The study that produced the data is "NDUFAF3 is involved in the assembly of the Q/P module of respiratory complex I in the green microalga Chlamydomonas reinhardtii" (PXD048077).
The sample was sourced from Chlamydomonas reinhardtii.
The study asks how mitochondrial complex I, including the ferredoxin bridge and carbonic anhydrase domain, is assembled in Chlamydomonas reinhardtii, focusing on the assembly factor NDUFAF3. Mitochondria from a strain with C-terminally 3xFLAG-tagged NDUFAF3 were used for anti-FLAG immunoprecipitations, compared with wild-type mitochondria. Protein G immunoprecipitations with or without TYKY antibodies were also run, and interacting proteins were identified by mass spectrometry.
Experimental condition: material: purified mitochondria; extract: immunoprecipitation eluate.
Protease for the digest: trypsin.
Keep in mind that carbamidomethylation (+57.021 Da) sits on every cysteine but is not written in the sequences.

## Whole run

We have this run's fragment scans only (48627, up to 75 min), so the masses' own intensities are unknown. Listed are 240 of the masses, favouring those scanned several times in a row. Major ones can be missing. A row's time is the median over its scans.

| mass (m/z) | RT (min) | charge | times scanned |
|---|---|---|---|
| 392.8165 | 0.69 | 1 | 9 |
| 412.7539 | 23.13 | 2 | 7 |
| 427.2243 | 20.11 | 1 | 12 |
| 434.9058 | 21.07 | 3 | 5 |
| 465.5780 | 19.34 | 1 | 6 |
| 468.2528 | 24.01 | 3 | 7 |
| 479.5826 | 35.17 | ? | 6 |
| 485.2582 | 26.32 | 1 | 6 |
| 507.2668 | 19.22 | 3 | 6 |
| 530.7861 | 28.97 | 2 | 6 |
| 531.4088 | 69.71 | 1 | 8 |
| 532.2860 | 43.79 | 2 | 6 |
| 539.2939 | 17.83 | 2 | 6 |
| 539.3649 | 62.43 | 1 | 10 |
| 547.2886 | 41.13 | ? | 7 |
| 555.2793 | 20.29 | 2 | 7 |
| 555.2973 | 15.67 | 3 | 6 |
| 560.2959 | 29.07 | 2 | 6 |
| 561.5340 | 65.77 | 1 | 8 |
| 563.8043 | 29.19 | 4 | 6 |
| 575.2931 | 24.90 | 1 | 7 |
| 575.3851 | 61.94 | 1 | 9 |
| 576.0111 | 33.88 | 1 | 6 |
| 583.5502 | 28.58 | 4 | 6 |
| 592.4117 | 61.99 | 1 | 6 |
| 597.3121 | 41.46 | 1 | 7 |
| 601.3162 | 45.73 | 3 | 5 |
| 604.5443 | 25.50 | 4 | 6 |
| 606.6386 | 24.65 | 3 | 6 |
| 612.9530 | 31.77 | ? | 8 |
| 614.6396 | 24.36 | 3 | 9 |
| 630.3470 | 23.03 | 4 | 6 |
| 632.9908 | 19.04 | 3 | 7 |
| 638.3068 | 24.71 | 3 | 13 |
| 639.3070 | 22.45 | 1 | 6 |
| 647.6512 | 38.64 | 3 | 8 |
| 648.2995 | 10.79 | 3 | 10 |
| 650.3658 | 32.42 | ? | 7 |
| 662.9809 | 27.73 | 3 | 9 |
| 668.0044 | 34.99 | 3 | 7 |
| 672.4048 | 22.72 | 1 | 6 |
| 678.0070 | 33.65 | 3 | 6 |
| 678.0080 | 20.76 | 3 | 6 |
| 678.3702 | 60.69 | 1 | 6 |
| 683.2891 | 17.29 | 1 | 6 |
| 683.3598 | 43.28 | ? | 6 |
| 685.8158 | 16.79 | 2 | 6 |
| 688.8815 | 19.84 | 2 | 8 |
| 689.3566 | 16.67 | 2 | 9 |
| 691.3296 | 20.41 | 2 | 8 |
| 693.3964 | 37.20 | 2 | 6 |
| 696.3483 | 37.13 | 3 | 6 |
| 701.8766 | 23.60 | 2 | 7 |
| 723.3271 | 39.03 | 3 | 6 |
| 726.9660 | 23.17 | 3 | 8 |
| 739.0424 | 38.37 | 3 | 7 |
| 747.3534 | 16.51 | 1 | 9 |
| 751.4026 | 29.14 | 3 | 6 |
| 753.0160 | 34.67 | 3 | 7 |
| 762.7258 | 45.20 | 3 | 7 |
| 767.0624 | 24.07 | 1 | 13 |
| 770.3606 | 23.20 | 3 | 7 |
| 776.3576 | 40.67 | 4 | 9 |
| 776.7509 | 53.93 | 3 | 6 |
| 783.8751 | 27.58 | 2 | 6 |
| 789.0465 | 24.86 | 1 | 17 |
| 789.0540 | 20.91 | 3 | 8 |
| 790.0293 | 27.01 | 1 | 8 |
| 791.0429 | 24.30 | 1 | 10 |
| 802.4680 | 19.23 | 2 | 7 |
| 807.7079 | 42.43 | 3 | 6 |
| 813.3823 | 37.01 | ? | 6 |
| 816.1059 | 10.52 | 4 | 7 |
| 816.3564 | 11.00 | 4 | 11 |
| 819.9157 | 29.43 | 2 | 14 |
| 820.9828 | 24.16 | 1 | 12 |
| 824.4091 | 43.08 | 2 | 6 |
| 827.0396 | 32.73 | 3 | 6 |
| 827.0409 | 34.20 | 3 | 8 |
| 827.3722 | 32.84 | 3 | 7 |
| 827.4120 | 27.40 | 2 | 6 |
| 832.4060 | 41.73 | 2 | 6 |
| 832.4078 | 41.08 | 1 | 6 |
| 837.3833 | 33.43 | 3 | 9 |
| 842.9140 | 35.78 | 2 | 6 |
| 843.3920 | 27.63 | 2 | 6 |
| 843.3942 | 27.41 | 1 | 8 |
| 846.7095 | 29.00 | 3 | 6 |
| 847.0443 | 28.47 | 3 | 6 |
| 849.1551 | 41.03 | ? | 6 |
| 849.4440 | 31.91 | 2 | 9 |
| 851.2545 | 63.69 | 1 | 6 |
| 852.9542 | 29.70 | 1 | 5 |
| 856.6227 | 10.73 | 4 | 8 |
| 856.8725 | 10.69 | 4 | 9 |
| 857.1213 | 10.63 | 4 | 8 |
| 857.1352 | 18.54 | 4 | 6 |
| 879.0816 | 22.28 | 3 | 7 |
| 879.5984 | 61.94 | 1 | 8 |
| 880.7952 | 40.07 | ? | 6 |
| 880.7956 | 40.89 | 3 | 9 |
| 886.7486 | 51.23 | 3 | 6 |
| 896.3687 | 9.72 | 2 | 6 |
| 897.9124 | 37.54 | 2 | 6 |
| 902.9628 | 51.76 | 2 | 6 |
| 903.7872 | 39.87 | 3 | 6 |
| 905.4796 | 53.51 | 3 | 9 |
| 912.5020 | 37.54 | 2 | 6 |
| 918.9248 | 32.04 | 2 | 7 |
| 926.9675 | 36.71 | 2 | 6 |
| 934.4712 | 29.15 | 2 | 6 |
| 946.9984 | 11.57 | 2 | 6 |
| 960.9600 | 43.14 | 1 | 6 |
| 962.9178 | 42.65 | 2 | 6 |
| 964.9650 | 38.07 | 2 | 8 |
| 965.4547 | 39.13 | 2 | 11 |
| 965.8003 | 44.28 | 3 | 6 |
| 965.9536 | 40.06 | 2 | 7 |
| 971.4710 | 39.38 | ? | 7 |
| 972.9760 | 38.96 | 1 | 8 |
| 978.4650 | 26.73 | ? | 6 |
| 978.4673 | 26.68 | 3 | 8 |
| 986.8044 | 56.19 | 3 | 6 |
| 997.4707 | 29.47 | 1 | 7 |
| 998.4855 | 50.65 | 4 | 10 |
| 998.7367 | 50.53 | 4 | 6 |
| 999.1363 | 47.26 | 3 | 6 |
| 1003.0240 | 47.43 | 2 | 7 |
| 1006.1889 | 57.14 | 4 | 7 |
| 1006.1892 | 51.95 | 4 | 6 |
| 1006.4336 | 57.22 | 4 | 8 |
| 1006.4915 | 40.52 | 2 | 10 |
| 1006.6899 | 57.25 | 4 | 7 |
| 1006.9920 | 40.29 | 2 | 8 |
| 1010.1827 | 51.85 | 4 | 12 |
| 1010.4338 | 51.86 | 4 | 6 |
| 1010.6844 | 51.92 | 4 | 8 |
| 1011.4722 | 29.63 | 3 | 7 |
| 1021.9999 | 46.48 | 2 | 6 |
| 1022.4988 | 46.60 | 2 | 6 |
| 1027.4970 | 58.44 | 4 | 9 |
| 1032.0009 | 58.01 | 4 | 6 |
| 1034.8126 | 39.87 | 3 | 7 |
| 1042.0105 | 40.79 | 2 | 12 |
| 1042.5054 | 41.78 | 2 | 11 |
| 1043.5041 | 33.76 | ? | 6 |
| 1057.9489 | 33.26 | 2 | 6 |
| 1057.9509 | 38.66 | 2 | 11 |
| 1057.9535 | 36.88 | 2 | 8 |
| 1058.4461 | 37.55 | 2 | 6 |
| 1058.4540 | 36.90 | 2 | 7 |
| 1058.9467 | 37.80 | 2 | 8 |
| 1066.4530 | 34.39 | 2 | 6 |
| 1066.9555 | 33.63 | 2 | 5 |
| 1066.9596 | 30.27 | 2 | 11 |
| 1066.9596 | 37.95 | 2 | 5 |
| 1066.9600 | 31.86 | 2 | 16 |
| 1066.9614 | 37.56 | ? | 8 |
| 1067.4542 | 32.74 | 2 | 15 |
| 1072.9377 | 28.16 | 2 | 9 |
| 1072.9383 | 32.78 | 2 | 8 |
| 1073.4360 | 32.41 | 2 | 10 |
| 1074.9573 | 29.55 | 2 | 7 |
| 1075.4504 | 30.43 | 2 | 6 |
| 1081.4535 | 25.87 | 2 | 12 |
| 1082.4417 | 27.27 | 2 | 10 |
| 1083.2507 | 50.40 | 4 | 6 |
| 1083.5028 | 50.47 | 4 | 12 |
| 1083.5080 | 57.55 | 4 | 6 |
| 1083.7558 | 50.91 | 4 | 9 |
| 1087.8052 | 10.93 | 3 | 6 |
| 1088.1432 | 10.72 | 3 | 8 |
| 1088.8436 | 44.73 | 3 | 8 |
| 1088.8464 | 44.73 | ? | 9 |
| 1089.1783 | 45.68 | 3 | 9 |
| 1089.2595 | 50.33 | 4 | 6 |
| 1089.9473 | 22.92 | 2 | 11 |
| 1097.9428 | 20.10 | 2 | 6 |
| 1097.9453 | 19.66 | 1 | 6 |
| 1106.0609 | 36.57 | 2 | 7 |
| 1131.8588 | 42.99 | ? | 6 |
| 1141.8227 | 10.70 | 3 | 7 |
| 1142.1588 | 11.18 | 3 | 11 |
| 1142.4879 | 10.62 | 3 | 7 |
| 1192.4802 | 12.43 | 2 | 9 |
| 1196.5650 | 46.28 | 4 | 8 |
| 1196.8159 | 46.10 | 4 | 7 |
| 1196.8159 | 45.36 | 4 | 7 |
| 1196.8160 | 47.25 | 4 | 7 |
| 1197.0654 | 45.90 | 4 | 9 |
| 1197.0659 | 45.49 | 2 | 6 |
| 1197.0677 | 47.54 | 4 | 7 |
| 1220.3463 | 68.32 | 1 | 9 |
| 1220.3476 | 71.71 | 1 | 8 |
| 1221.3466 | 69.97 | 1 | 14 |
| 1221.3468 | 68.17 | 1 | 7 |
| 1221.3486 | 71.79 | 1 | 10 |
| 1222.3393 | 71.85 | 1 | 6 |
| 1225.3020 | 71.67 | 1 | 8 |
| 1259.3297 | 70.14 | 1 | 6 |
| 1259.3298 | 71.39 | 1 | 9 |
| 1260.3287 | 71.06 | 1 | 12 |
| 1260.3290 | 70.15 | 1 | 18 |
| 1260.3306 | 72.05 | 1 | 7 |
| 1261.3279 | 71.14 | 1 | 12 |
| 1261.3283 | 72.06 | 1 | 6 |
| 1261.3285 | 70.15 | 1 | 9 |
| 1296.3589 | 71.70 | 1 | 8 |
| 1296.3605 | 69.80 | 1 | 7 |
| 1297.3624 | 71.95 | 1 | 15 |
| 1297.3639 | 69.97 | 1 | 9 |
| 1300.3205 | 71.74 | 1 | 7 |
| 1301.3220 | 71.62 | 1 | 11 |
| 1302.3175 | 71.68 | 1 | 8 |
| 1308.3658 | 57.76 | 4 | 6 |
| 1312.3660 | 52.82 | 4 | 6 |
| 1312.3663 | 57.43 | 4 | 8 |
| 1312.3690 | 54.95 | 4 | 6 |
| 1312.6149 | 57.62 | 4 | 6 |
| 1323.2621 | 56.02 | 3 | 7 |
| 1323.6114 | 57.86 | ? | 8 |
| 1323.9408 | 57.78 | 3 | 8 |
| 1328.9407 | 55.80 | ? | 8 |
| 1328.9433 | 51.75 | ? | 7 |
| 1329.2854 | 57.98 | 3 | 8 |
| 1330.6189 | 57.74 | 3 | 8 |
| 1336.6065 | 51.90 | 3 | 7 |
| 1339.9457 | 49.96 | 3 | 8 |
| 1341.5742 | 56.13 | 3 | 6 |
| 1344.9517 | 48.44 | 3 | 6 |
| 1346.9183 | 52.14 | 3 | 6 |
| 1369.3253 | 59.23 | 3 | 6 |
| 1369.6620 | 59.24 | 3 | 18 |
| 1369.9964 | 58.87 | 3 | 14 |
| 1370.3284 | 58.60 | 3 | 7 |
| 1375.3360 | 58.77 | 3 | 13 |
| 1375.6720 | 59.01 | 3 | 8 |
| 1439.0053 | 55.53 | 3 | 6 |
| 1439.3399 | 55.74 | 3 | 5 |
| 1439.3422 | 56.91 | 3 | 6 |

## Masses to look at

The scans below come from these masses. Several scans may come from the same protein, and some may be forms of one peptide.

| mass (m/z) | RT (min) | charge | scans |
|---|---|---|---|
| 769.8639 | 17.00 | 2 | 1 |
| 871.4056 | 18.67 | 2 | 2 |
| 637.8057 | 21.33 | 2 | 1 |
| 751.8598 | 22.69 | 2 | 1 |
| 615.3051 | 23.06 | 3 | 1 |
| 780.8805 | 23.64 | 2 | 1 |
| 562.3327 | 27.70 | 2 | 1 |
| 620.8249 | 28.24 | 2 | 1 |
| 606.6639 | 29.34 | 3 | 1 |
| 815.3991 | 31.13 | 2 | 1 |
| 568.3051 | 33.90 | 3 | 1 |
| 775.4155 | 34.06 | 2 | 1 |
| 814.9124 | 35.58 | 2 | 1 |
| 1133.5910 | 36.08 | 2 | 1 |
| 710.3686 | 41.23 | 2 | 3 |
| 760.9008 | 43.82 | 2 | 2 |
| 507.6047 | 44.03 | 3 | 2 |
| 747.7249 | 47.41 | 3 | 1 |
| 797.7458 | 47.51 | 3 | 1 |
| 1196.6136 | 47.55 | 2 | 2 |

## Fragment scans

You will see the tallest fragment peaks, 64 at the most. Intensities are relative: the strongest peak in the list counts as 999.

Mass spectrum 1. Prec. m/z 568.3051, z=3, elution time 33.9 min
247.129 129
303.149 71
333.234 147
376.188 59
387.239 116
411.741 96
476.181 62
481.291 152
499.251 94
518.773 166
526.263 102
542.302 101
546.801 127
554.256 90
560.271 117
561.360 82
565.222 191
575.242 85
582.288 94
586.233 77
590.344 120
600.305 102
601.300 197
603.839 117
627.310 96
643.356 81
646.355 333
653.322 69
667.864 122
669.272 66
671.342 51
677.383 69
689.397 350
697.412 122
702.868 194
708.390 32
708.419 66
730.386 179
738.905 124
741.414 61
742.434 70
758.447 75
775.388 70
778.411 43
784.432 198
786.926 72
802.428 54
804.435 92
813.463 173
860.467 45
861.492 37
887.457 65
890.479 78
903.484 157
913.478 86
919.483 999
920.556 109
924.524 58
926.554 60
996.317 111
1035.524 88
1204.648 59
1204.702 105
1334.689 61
Marked peaks: int(FDL) = 376.19; b_5 = 499.25; b_6-H2O = 582.29; b_6 = 600.31; b_7-H2O = 653.32; b_7 = 671.34; y_6-H2O = 689.40; y_13++ = 702.87; b_8 = 784.43; y_15++ = 802.43; y_7-H2O = 804.44; y_8 = 919.48; y_11 = 1204.65
Top candidate: VQAAETALPDFDLGKK (90%)
From: Uncharacterized protein (CHLRE_07g315400v5, A8I699)

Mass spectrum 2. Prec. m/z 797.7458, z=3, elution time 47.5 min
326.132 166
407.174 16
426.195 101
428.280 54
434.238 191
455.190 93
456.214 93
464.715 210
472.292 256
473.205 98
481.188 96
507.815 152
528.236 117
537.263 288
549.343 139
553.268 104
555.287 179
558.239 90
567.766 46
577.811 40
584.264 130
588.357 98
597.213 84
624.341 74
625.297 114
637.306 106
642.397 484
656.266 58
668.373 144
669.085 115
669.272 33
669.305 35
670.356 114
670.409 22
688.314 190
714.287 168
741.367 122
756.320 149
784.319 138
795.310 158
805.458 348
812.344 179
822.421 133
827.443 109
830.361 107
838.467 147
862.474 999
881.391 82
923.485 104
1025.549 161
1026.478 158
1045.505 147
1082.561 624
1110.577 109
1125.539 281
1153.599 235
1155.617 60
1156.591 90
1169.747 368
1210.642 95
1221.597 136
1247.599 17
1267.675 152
Marked peaks: y_4 = 472.29; b_5-H2O = 553.27; y_6 = 642.40; b_6-NH3 = 669.27; y_7 = 805.46; b_8-H2O = 812.34; b_8 = 830.36; y_8 = 862.47; y_9 = 1025.55; b_10 = 1026.48; y_10 = 1082.56; b_11 = 1125.54; y_11 = 1153.60; b_12-NH3 = 1221.60
Top candidate: QVEDVDSGPVVLAGYGYGLPISR (90%)
From: Protein-serine/threonine kinase (CHLRE_05g241750v5, A8I520)

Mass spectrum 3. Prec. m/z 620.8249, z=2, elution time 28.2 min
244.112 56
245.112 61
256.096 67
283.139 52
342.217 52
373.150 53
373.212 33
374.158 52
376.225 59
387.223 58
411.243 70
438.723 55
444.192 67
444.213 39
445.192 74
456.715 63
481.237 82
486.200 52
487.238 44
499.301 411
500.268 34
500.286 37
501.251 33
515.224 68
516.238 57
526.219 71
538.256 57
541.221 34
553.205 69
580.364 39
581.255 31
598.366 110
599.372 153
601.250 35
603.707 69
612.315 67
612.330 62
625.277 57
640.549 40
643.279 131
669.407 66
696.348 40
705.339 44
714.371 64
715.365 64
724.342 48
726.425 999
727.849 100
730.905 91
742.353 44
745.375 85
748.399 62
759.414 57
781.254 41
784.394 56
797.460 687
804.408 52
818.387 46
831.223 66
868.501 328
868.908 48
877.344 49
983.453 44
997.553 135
Marked peaks: b_2 = 244.11; b_3 = 373.15; b_4 = 444.19; y_5 = 499.30; b_5 = 515.22; y_6 = 598.37; parent-NH3++ = 612.32; b_7-H2O = 625.28; b_7 = 643.28; y_7 = 669.41; b_8-H2O = 724.34; y_8 = 726.43; b_8 = 742.35; y_9 = 797.46; y_10 = 868.50; y_11 = 997.55
Top candidate: GWEAAGAVPAVGR (99%)
From: Uncharacterized protein (CHLRE_07g315400v5, A8I699)

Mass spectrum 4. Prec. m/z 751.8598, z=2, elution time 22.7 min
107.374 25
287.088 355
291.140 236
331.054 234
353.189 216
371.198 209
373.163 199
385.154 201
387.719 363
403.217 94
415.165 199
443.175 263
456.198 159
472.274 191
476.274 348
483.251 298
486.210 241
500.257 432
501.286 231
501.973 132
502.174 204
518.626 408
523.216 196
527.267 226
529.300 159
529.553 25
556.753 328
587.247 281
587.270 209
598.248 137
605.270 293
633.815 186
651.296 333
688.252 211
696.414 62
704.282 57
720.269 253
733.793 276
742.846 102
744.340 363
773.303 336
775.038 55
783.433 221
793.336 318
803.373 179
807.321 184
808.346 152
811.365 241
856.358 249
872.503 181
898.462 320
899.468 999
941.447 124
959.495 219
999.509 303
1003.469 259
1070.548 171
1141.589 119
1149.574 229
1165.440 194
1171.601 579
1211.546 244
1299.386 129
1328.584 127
Marked peaks: b_4-H2O = 415.17; y_4-NH3 = 483.25; b_5-H2O = 486.21; y_9++ = 500.26; y_10-NH3++ = 527.27; b_6-H2O = 587.25; b_6 = 605.27; y_6 = 696.41; parent-H2O++ = 742.85; y_7 = 783.43; b_8 = 807.32; y_8 = 898.46; y_9 = 999.51; y_10 = 1070.55; y_11 = 1171.60; b_13 = 1328.58
Top candidate: EAMTATDSPVPVER (99%)
From: Uncharacterized protein (CHLRE_10g459950v5, A0A2K3DBT8)

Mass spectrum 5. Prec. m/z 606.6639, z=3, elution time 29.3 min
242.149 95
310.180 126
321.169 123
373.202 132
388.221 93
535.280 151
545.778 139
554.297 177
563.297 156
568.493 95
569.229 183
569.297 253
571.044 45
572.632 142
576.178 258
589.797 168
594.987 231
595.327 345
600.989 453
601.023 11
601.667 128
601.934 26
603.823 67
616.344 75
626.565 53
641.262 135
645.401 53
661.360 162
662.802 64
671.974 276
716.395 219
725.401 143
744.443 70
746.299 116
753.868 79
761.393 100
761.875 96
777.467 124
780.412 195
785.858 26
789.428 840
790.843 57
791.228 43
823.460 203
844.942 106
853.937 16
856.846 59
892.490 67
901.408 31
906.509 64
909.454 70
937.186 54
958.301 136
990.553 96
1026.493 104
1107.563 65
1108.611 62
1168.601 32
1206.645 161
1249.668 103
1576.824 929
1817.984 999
Marked peaks: b_2 = 242.15; y_2 = 310.18; y_9-NH3++ = 545.78; y_9++ = 554.30; parent-NH3+++ = 600.99; y_10++ = 603.82; y_6 = 777.47; y_13-NH3++ = 780.41; y_7 = 892.49; b_8-NH3 = 909.45; y_9 = 1107.56; y_10 = 1206.65; y_13 = 1576.82
Top candidate: LQEQLVTNDPLRTYK (90%)
From: Mitochondrial carrier protein (CHLRE_10g439050v5, A0A2K3DAD5)

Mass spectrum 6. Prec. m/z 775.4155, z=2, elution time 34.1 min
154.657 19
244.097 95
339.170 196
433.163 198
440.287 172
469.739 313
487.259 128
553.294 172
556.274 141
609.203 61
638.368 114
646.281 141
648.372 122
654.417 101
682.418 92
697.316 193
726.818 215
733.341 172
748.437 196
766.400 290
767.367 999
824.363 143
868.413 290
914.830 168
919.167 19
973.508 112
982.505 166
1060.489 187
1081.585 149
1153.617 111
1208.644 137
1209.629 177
Marked peaks: a_7 = 654.42; b_7 = 682.42; parent-H2O++ = 766.40; y_7 = 767.37; y_8 = 868.41; y_12 = 1208.64
Top candidate: LVEGGLLTPPDDPAR (60%)
From: Uncharacterized protein (CHLRE_07g315400v5, A8I699), if the peptide is right

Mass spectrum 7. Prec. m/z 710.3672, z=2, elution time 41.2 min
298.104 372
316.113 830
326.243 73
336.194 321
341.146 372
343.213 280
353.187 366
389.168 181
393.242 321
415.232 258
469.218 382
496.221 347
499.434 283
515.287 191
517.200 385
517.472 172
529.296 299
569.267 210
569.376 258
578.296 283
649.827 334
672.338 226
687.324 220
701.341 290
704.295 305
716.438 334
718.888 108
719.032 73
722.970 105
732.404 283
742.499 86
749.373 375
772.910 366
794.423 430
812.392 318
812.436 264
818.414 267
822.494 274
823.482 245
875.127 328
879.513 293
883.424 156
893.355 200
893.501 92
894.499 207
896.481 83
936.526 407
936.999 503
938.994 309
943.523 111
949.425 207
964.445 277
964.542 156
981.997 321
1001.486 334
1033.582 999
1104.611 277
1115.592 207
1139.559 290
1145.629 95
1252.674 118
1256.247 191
Marked peaks: b_3-H2O = 298.10; b_3 = 316.11; y_3 = 343.21; y_5 = 569.38; int(PGYFI) = 578.30; b_7 = 704.30; y_6 = 716.44; y_7 = 879.51; y_8 = 936.53; b_9 = 964.45; y_9 = 1033.58; y_10 = 1104.61
Top candidate: DAEAPGYFIIPAR (99%)
From: Uncharacterized protein (CHLRE_07g315400v5, A8I699)

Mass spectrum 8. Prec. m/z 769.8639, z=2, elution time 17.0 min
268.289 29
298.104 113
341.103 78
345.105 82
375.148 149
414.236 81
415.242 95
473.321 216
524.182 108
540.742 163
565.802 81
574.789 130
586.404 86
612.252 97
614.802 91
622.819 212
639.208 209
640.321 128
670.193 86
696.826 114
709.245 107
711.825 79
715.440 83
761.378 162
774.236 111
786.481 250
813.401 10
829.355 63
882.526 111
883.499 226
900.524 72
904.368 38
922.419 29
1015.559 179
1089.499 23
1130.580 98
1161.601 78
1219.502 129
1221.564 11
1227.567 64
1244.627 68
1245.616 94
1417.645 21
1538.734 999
Marked peaks: int(NDD) = 345.11; y_4 = 473.32; b_4 = 524.18; y_10++ = 565.80; y_5 = 586.40; y_11++ = 622.82; b_5 = 639.21; y_6 = 715.44; y_7 = 786.48; y_8-H2O = 882.53; y_8-NH3 = 883.50; y_8 = 900.52; y_9 = 1015.56; y_10 = 1130.58; b_11-NH3 = 1219.50; y_11 = 1244.63; parent = 1538.73
Top candidate: YMNDDNAELVAKR (99%)
From: COX assembly mitochondrial protein (CHLRE_10g440150v5, A8IIJ9)

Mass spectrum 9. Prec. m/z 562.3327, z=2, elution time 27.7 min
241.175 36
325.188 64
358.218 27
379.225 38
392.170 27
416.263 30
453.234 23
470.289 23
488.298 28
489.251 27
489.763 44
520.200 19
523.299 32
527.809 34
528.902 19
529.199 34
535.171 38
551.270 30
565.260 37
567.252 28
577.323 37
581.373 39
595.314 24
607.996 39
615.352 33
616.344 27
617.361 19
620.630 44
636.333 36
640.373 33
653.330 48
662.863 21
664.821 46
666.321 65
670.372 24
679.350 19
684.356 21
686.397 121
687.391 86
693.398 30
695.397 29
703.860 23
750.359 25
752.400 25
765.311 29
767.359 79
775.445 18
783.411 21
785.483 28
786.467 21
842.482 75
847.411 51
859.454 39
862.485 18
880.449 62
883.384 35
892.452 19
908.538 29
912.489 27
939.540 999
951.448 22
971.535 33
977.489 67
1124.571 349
Marked peaks: int(PGVA) = 325.19; y_4 = 416.26; y_7 = 686.40; y_9 = 842.48; y_10 = 939.54
Top candidate: ALPGVAQAVAAR (90%)
From: Cilia- and flagella-associated protein 91 (CHLRE_07g330700v5, A0A2K3DJU2)

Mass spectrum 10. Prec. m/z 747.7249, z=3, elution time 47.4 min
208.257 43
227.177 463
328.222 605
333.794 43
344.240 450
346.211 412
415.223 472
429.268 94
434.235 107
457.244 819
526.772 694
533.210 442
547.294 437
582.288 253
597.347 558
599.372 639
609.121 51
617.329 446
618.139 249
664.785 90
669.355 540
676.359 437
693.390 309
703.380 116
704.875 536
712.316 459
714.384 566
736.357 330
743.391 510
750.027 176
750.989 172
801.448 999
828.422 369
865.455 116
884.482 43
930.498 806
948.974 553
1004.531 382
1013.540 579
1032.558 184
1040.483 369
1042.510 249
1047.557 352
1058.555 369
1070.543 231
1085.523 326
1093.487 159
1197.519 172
Marked peaks: b_2 = 227.18; a_3 = 328.22; y_3 = 346.21; y_4-H2O = 457.24; y_6 = 617.33; y_8 = 801.45; y_9 = 930.50; y_10 = 1058.56; b_10 = 1070.54
Top candidate: LLEAETEVANLQEALAAEQAK (90%)
From: Ubiquitin carboxyl-terminal hydrolase (Q6PLP9)

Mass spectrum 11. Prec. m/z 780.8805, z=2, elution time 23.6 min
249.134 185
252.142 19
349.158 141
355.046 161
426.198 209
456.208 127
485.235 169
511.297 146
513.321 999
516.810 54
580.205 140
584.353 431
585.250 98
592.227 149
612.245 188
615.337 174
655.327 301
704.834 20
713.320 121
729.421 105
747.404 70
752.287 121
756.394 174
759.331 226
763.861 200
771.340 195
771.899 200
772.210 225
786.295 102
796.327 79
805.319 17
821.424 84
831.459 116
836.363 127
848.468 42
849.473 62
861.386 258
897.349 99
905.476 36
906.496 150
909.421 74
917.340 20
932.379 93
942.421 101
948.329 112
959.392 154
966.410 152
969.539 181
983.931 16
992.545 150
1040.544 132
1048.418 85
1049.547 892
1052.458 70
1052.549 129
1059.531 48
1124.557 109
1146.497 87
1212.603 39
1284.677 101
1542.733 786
Marked peaks: y_4 = 513.32; y_5 = 584.35; y_6 = 747.40; b_8-H2O = 796.33; y_7 = 848.47; y_8 = 905.48; b_9-H2O = 959.39; b_10 = 1048.42; y_10 = 1049.55; y_11 = 1212.60
Top candidate: YANYGSGTYAPLQR (99%)
From: Cilia- and flagella-associated protein 91 (CHLRE_07g330700v5, A0A2K3DJU2)

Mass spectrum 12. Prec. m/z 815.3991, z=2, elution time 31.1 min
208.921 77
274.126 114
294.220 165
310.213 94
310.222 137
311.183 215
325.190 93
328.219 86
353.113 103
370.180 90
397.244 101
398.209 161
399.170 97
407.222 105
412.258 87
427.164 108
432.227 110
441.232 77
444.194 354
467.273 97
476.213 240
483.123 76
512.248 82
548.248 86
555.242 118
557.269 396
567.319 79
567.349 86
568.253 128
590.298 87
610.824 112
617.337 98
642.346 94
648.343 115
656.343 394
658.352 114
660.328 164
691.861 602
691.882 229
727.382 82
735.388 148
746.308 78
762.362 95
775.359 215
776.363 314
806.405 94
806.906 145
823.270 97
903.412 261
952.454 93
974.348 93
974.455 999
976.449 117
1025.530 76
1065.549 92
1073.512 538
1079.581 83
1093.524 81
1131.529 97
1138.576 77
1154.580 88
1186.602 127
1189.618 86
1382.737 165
Marked peaks: int(PVL) = 310.21; int(SPVL) = 397.24; int(LVAQ) = 412.26; b_4 = 444.19; y_4 = 476.21; b_5 = 557.27; b_6 = 656.34; y_6 = 660.33; y_13++ = 691.86; b_7 = 727.38; y_14++ = 735.39; y_7 = 775.36; parent-H2O++ = 806.41; parent-H2O++ iso1 = 806.91; y_8 = 903.41; b_9-H2O = 952.45; y_9 = 974.46; y_10 = 1073.51; b_11 = 1154.58; y_11 = 1186.60; y_13 = 1382.74
Top candidate: CSPVLVAQDAIN[+0.9840]DAR (90%)
From: Protein-serine/threonine kinase (CHLRE_05g241750v5, A8I520)

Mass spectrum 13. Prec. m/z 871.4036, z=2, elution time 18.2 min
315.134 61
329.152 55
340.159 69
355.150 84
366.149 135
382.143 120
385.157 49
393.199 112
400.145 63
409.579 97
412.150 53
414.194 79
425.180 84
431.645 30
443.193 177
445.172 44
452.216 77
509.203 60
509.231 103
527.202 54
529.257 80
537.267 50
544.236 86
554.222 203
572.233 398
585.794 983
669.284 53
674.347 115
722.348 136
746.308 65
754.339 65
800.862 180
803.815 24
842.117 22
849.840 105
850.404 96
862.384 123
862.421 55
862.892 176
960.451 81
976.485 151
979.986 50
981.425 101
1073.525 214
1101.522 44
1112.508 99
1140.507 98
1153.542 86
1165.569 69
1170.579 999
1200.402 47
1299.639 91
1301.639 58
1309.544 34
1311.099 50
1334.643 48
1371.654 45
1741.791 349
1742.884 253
Marked peaks: b_4 = 315.13; b_6-H2O = 425.18; b_6 = 443.19; y_10++ = 537.27; a_7 = 544.24; b_7-H2O = 554.22; b_7 = 572.23; y_11++ = 585.79; b_8 = 669.28; y_6 = 674.35; parent-H2O++ = 862.38; y_8 = 862.42; parent-NH3++ = 862.89; y_9 = 976.49; b_11 = 981.43; y_10 = 1073.53; y_11-NH3 = 1153.54; y_11 = 1170.58; y_12 = 1299.64
Top candidate: AAGDGAEPPNTSAADLER (90%)
From: J domain-containing protein (CHLRE_01g032500v5, A0A2K3E6U4)

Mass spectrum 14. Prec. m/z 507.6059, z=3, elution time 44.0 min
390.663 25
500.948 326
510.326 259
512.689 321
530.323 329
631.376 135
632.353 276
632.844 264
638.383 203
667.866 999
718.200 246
Marked peaks: y_8++ = 510.33; y_4 = 530.32; y_5 = 631.38; y_10++ = 632.35; y_11++ = 667.87
Top candidate: DAADELKFTELLR (90%)
From: Protein-serine/threonine kinase (CHLRE_05g241750v5, A8I520)

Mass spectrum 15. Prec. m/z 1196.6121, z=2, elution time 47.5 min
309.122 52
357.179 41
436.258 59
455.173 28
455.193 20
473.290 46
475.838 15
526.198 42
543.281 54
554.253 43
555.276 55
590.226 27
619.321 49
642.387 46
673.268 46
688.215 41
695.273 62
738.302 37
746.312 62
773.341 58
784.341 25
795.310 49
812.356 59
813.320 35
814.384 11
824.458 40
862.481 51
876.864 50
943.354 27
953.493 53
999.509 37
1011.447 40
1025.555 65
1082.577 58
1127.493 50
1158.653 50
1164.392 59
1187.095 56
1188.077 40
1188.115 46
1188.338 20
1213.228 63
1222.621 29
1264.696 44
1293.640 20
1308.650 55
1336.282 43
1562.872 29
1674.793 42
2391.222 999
Marked peaks: b_3 = 357.18; b_4-NH3 = 455.17; b_5-NH3 = 554.25; y_6 = 642.39; b_7 = 773.34; b_8-H2O = 812.36; b_8-NH3 = 813.32; y_8 = 862.48; y_9 = 1025.56; y_10 = 1082.58; parent-H2O++ = 1187.10
Top candidate: QVEDVDSGPVVLAGYGYGLPISR selected as M+1 (90%)
From: Protein-serine/threonine kinase (CHLRE_05g241750v5, A8I520)

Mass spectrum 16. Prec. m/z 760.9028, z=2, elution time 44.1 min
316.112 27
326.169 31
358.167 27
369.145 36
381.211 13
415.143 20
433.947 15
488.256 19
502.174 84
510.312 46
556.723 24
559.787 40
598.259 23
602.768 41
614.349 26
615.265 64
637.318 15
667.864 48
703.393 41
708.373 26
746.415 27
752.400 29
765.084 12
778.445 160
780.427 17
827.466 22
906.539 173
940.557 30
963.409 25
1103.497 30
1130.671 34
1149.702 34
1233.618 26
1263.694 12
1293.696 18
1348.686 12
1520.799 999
Marked peaks: int(ADE) = 316.11; y_6-NH3++ = 381.21; b_5 = 502.17; y_8++ = 510.31; y_5-NH3 = 614.35; b_6 = 615.27; y_11++ = 667.86; y_12++ = 703.39; parent-NH3++ = 752.40; y_6 = 778.45; y_7 = 906.54; b_10-NH3 = 1103.50; y_9-H2O = 1130.67; b_11 = 1233.62; y_10 = 1263.69; parent = 1520.80
Top candidate: DAADELKFTELLR (99%)
From: Protein-serine/threonine kinase (CHLRE_05g241750v5, A8I520)

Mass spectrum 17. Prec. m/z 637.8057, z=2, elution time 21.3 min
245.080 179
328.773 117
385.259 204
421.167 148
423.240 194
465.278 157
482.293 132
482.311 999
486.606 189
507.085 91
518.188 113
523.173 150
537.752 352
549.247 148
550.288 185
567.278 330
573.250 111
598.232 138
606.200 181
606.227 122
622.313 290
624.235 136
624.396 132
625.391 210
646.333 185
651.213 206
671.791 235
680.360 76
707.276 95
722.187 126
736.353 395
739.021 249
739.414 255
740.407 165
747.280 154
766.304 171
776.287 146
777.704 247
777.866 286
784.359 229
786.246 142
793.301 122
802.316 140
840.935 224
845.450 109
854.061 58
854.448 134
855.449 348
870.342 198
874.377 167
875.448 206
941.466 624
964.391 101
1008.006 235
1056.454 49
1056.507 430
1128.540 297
Marked peaks: y_3 = 385.26; b_4 = 421.17; y_4-NH3 = 465.28; y_4 = 482.31; b_5-H2O = 518.19; y_6 = 624.40; b_6 = 651.21; y_7 = 739.41; b_8 = 793.30; y_8 = 854.45; y_9 = 941.47; y_10 = 1056.51
Top candidate: FADSDDAAPPIR (99%)
From: Protein-serine/threonine kinase (CHLRE_05g241750v5, A8I520)

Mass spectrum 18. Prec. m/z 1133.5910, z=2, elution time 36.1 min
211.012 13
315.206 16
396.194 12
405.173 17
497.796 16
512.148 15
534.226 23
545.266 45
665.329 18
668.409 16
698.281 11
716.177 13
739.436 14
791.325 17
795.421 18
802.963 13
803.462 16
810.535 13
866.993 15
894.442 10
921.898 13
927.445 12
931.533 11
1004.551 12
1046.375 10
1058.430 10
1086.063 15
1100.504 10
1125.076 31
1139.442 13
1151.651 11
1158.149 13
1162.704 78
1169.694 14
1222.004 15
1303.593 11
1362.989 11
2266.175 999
Marked peaks: y_3 = 315.21; b_4 = 534.23; b_7 = 791.33; y_19++ = 866.99; y_21++ = 1004.55; parent-NH3++ = 1125.08
Top candidate: [+42.0106]-SEFQEAGPGPGSSALKVPAVPAK (60%)
From: Mitochondrial carrier protein (CHLRE_10g439050v5, A0A2K3DAD5), if the peptide is right

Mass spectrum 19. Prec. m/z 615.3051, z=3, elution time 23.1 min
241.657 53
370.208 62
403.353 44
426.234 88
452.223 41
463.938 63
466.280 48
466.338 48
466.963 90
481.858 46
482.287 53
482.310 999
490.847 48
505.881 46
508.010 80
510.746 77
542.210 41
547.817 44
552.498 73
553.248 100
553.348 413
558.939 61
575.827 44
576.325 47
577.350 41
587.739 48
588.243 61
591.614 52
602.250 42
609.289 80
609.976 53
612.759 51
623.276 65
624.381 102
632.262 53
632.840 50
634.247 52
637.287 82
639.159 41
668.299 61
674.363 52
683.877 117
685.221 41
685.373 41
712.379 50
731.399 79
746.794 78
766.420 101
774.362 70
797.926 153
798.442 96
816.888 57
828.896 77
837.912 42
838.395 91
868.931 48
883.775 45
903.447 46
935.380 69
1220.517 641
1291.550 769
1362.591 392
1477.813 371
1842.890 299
Compared with scan 17, this peptide measures about 569.30 Da heavier. Recurring here: scan 17's y_4 and y_6. Shifted by that mass: that scan's b_6 to 1220.52 (b_11 here), b_8 to 1362.59 (b_13 here).
Marked peaks: y_4++ = 241.66; y_7++ = 370.21; b_8++ = 452.22; y_4 = 482.31; b_10++ = 553.25; y_5 = 553.35; b_11-NH3++ = 602.25; parent-H2O+++ = 609.29; y_6 = 624.38; b_12-H2O++ = 637.29; y_15-NH3++ = 828.90; b_8 = 903.45; b_11 = 1220.52; b_12 = 1291.55; b_13 = 1362.59
Top candidate: AVQDRFADSDDAAPPIR (90%)
From: Protein-serine/threonine kinase (CHLRE_05g241750v5, A8I520)

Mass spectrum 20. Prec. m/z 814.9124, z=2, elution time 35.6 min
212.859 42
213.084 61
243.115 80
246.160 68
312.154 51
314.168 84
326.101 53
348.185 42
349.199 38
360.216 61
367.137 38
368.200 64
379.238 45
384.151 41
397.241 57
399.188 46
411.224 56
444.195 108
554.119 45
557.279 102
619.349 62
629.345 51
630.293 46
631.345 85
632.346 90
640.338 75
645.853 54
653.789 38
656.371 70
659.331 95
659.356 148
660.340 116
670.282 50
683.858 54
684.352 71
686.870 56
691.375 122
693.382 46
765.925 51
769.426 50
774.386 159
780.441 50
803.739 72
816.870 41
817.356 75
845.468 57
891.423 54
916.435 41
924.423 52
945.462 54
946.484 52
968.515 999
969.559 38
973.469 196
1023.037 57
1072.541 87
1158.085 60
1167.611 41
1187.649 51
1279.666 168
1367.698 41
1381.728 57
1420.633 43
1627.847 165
Against scan 12, this peptide measures about 0.97 Da lighter. Shared peaks include that scan's b_4 and b_5. Moved by the same mass, divided by the ion's charge: scan 12's y_6 to 659.36, y_7 to 774.39, y_9 to 973.47, y_10 to 1072.54, y_13++ to 691.38.
Marked peaks: y_2 = 246.16; b_4 = 444.20; b_5 = 557.28; y_6 = 659.36; y_13++ = 691.38; y_7 = 774.39; y_9 = 973.47; y_10 = 1072.54; y_11-H2O = 1167.61; y_13 = 1381.73
Top candidate: CSPVLVAQDAINDAR (99%)
From: Protein-serine/threonine kinase (CHLRE_05g241750v5, A8I520)

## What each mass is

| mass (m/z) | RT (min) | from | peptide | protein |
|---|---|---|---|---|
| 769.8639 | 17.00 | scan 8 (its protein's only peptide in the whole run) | YMNDDNAELVAKR | COX assembly mitochondrial protein (A8IIJ9) (rests on one peptide) |
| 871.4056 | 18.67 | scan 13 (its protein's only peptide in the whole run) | AAGDGAEPPNTSAADLER | J domain-containing protein (A0A2K3E6U4) (rests on one peptide) |
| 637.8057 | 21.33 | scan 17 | FADSDDAAPPIR | Protein-serine/threonine kinase (A8I520) |
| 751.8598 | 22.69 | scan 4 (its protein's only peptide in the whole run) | EAMTATDSPVPVER | Uncharacterized protein (A0A2K3DBT8) (rests on one peptide) |
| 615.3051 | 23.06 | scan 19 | AVQDRFADSDDAAPPIR | Protein-serine/threonine kinase (A8I520) |
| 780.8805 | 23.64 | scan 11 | YANYGSGTYAPLQR | Cilia- and flagella-associated protein 91 (A0A2K3DJU2) |
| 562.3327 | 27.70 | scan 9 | ALPGVAQAVAAR | Cilia- and flagella-associated protein 91 (A0A2K3DJU2) |
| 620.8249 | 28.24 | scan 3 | GWEAAGAVPAVGR | Uncharacterized protein (A8I699) |
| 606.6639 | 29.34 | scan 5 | LQEQLVTNDPLRTYK | Mitochondrial carrier protein (A0A2K3DAD5) |
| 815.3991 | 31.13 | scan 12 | CSPVLVAQDAIN[+0.9840]DAR | Protein-serine/threonine kinase (A8I520) |
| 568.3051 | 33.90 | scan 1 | VQAAETALPDFDLGKK | Uncharacterized protein (A8I699) |
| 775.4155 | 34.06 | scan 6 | LVEGGLLTPPDDPAR (uncertain) | Uncharacterized protein (A8I699), if the peptide is right |
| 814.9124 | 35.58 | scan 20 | CSPVLVAQDAINDAR | Protein-serine/threonine kinase (A8I520) |
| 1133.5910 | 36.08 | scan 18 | [+42.0106]-SEFQEAGPGPGSSALKVPAVPAK (uncertain) | Mitochondrial carrier protein (A0A2K3DAD5), if the peptide is right |
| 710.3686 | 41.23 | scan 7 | DAEAPGYFIIPAR | Uncharacterized protein (A8I699) |
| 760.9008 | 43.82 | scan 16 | DAADELKFTELLR | Protein-serine/threonine kinase (A8I520) |
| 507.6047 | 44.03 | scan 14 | DAADELKFTELLR | Protein-serine/threonine kinase (A8I520) |
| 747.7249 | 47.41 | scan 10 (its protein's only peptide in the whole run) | LLEAETEVANLQEALAAEQAK | Ubiquitin carboxyl-terminal hydrolase (Q6PLP9) (rests on one peptide) |
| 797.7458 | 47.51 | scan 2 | QVEDVDSGPVVLAGYGYGLPISR | Protein-serine/threonine kinase (A8I520) |
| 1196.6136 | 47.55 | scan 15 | QVEDVDSGPVVLAGYGYGLPISR selected as M+1 | Protein-serine/threonine kinase (A8I520) |

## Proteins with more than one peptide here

- Scans 1, 3 and 7: 3 peptides of Uncharacterized protein (CHLRE_07g315400v5, A8I699). These scans cover residues 172-184, 269-284 and 688-700 of its 733 residues. Scan 6 may belong here too.
- Scans 2, 12, 14, 15, 16, 17, 19 and 20: 5 peptides of Protein-serine/threonine kinase (CHLRE_05g241750v5, A8I520). These scans cover residues 135-147, 223-237, 281-297 and 342-364 of its 401 residues.
- Scans 9 and 11: 2 peptides of Cilia- and flagella-associated protein 91 (CHLRE_07g330700v5, A0A2K3DJU2). These scans cover residues 345-358 and 1035-1046 of its 1298 residues.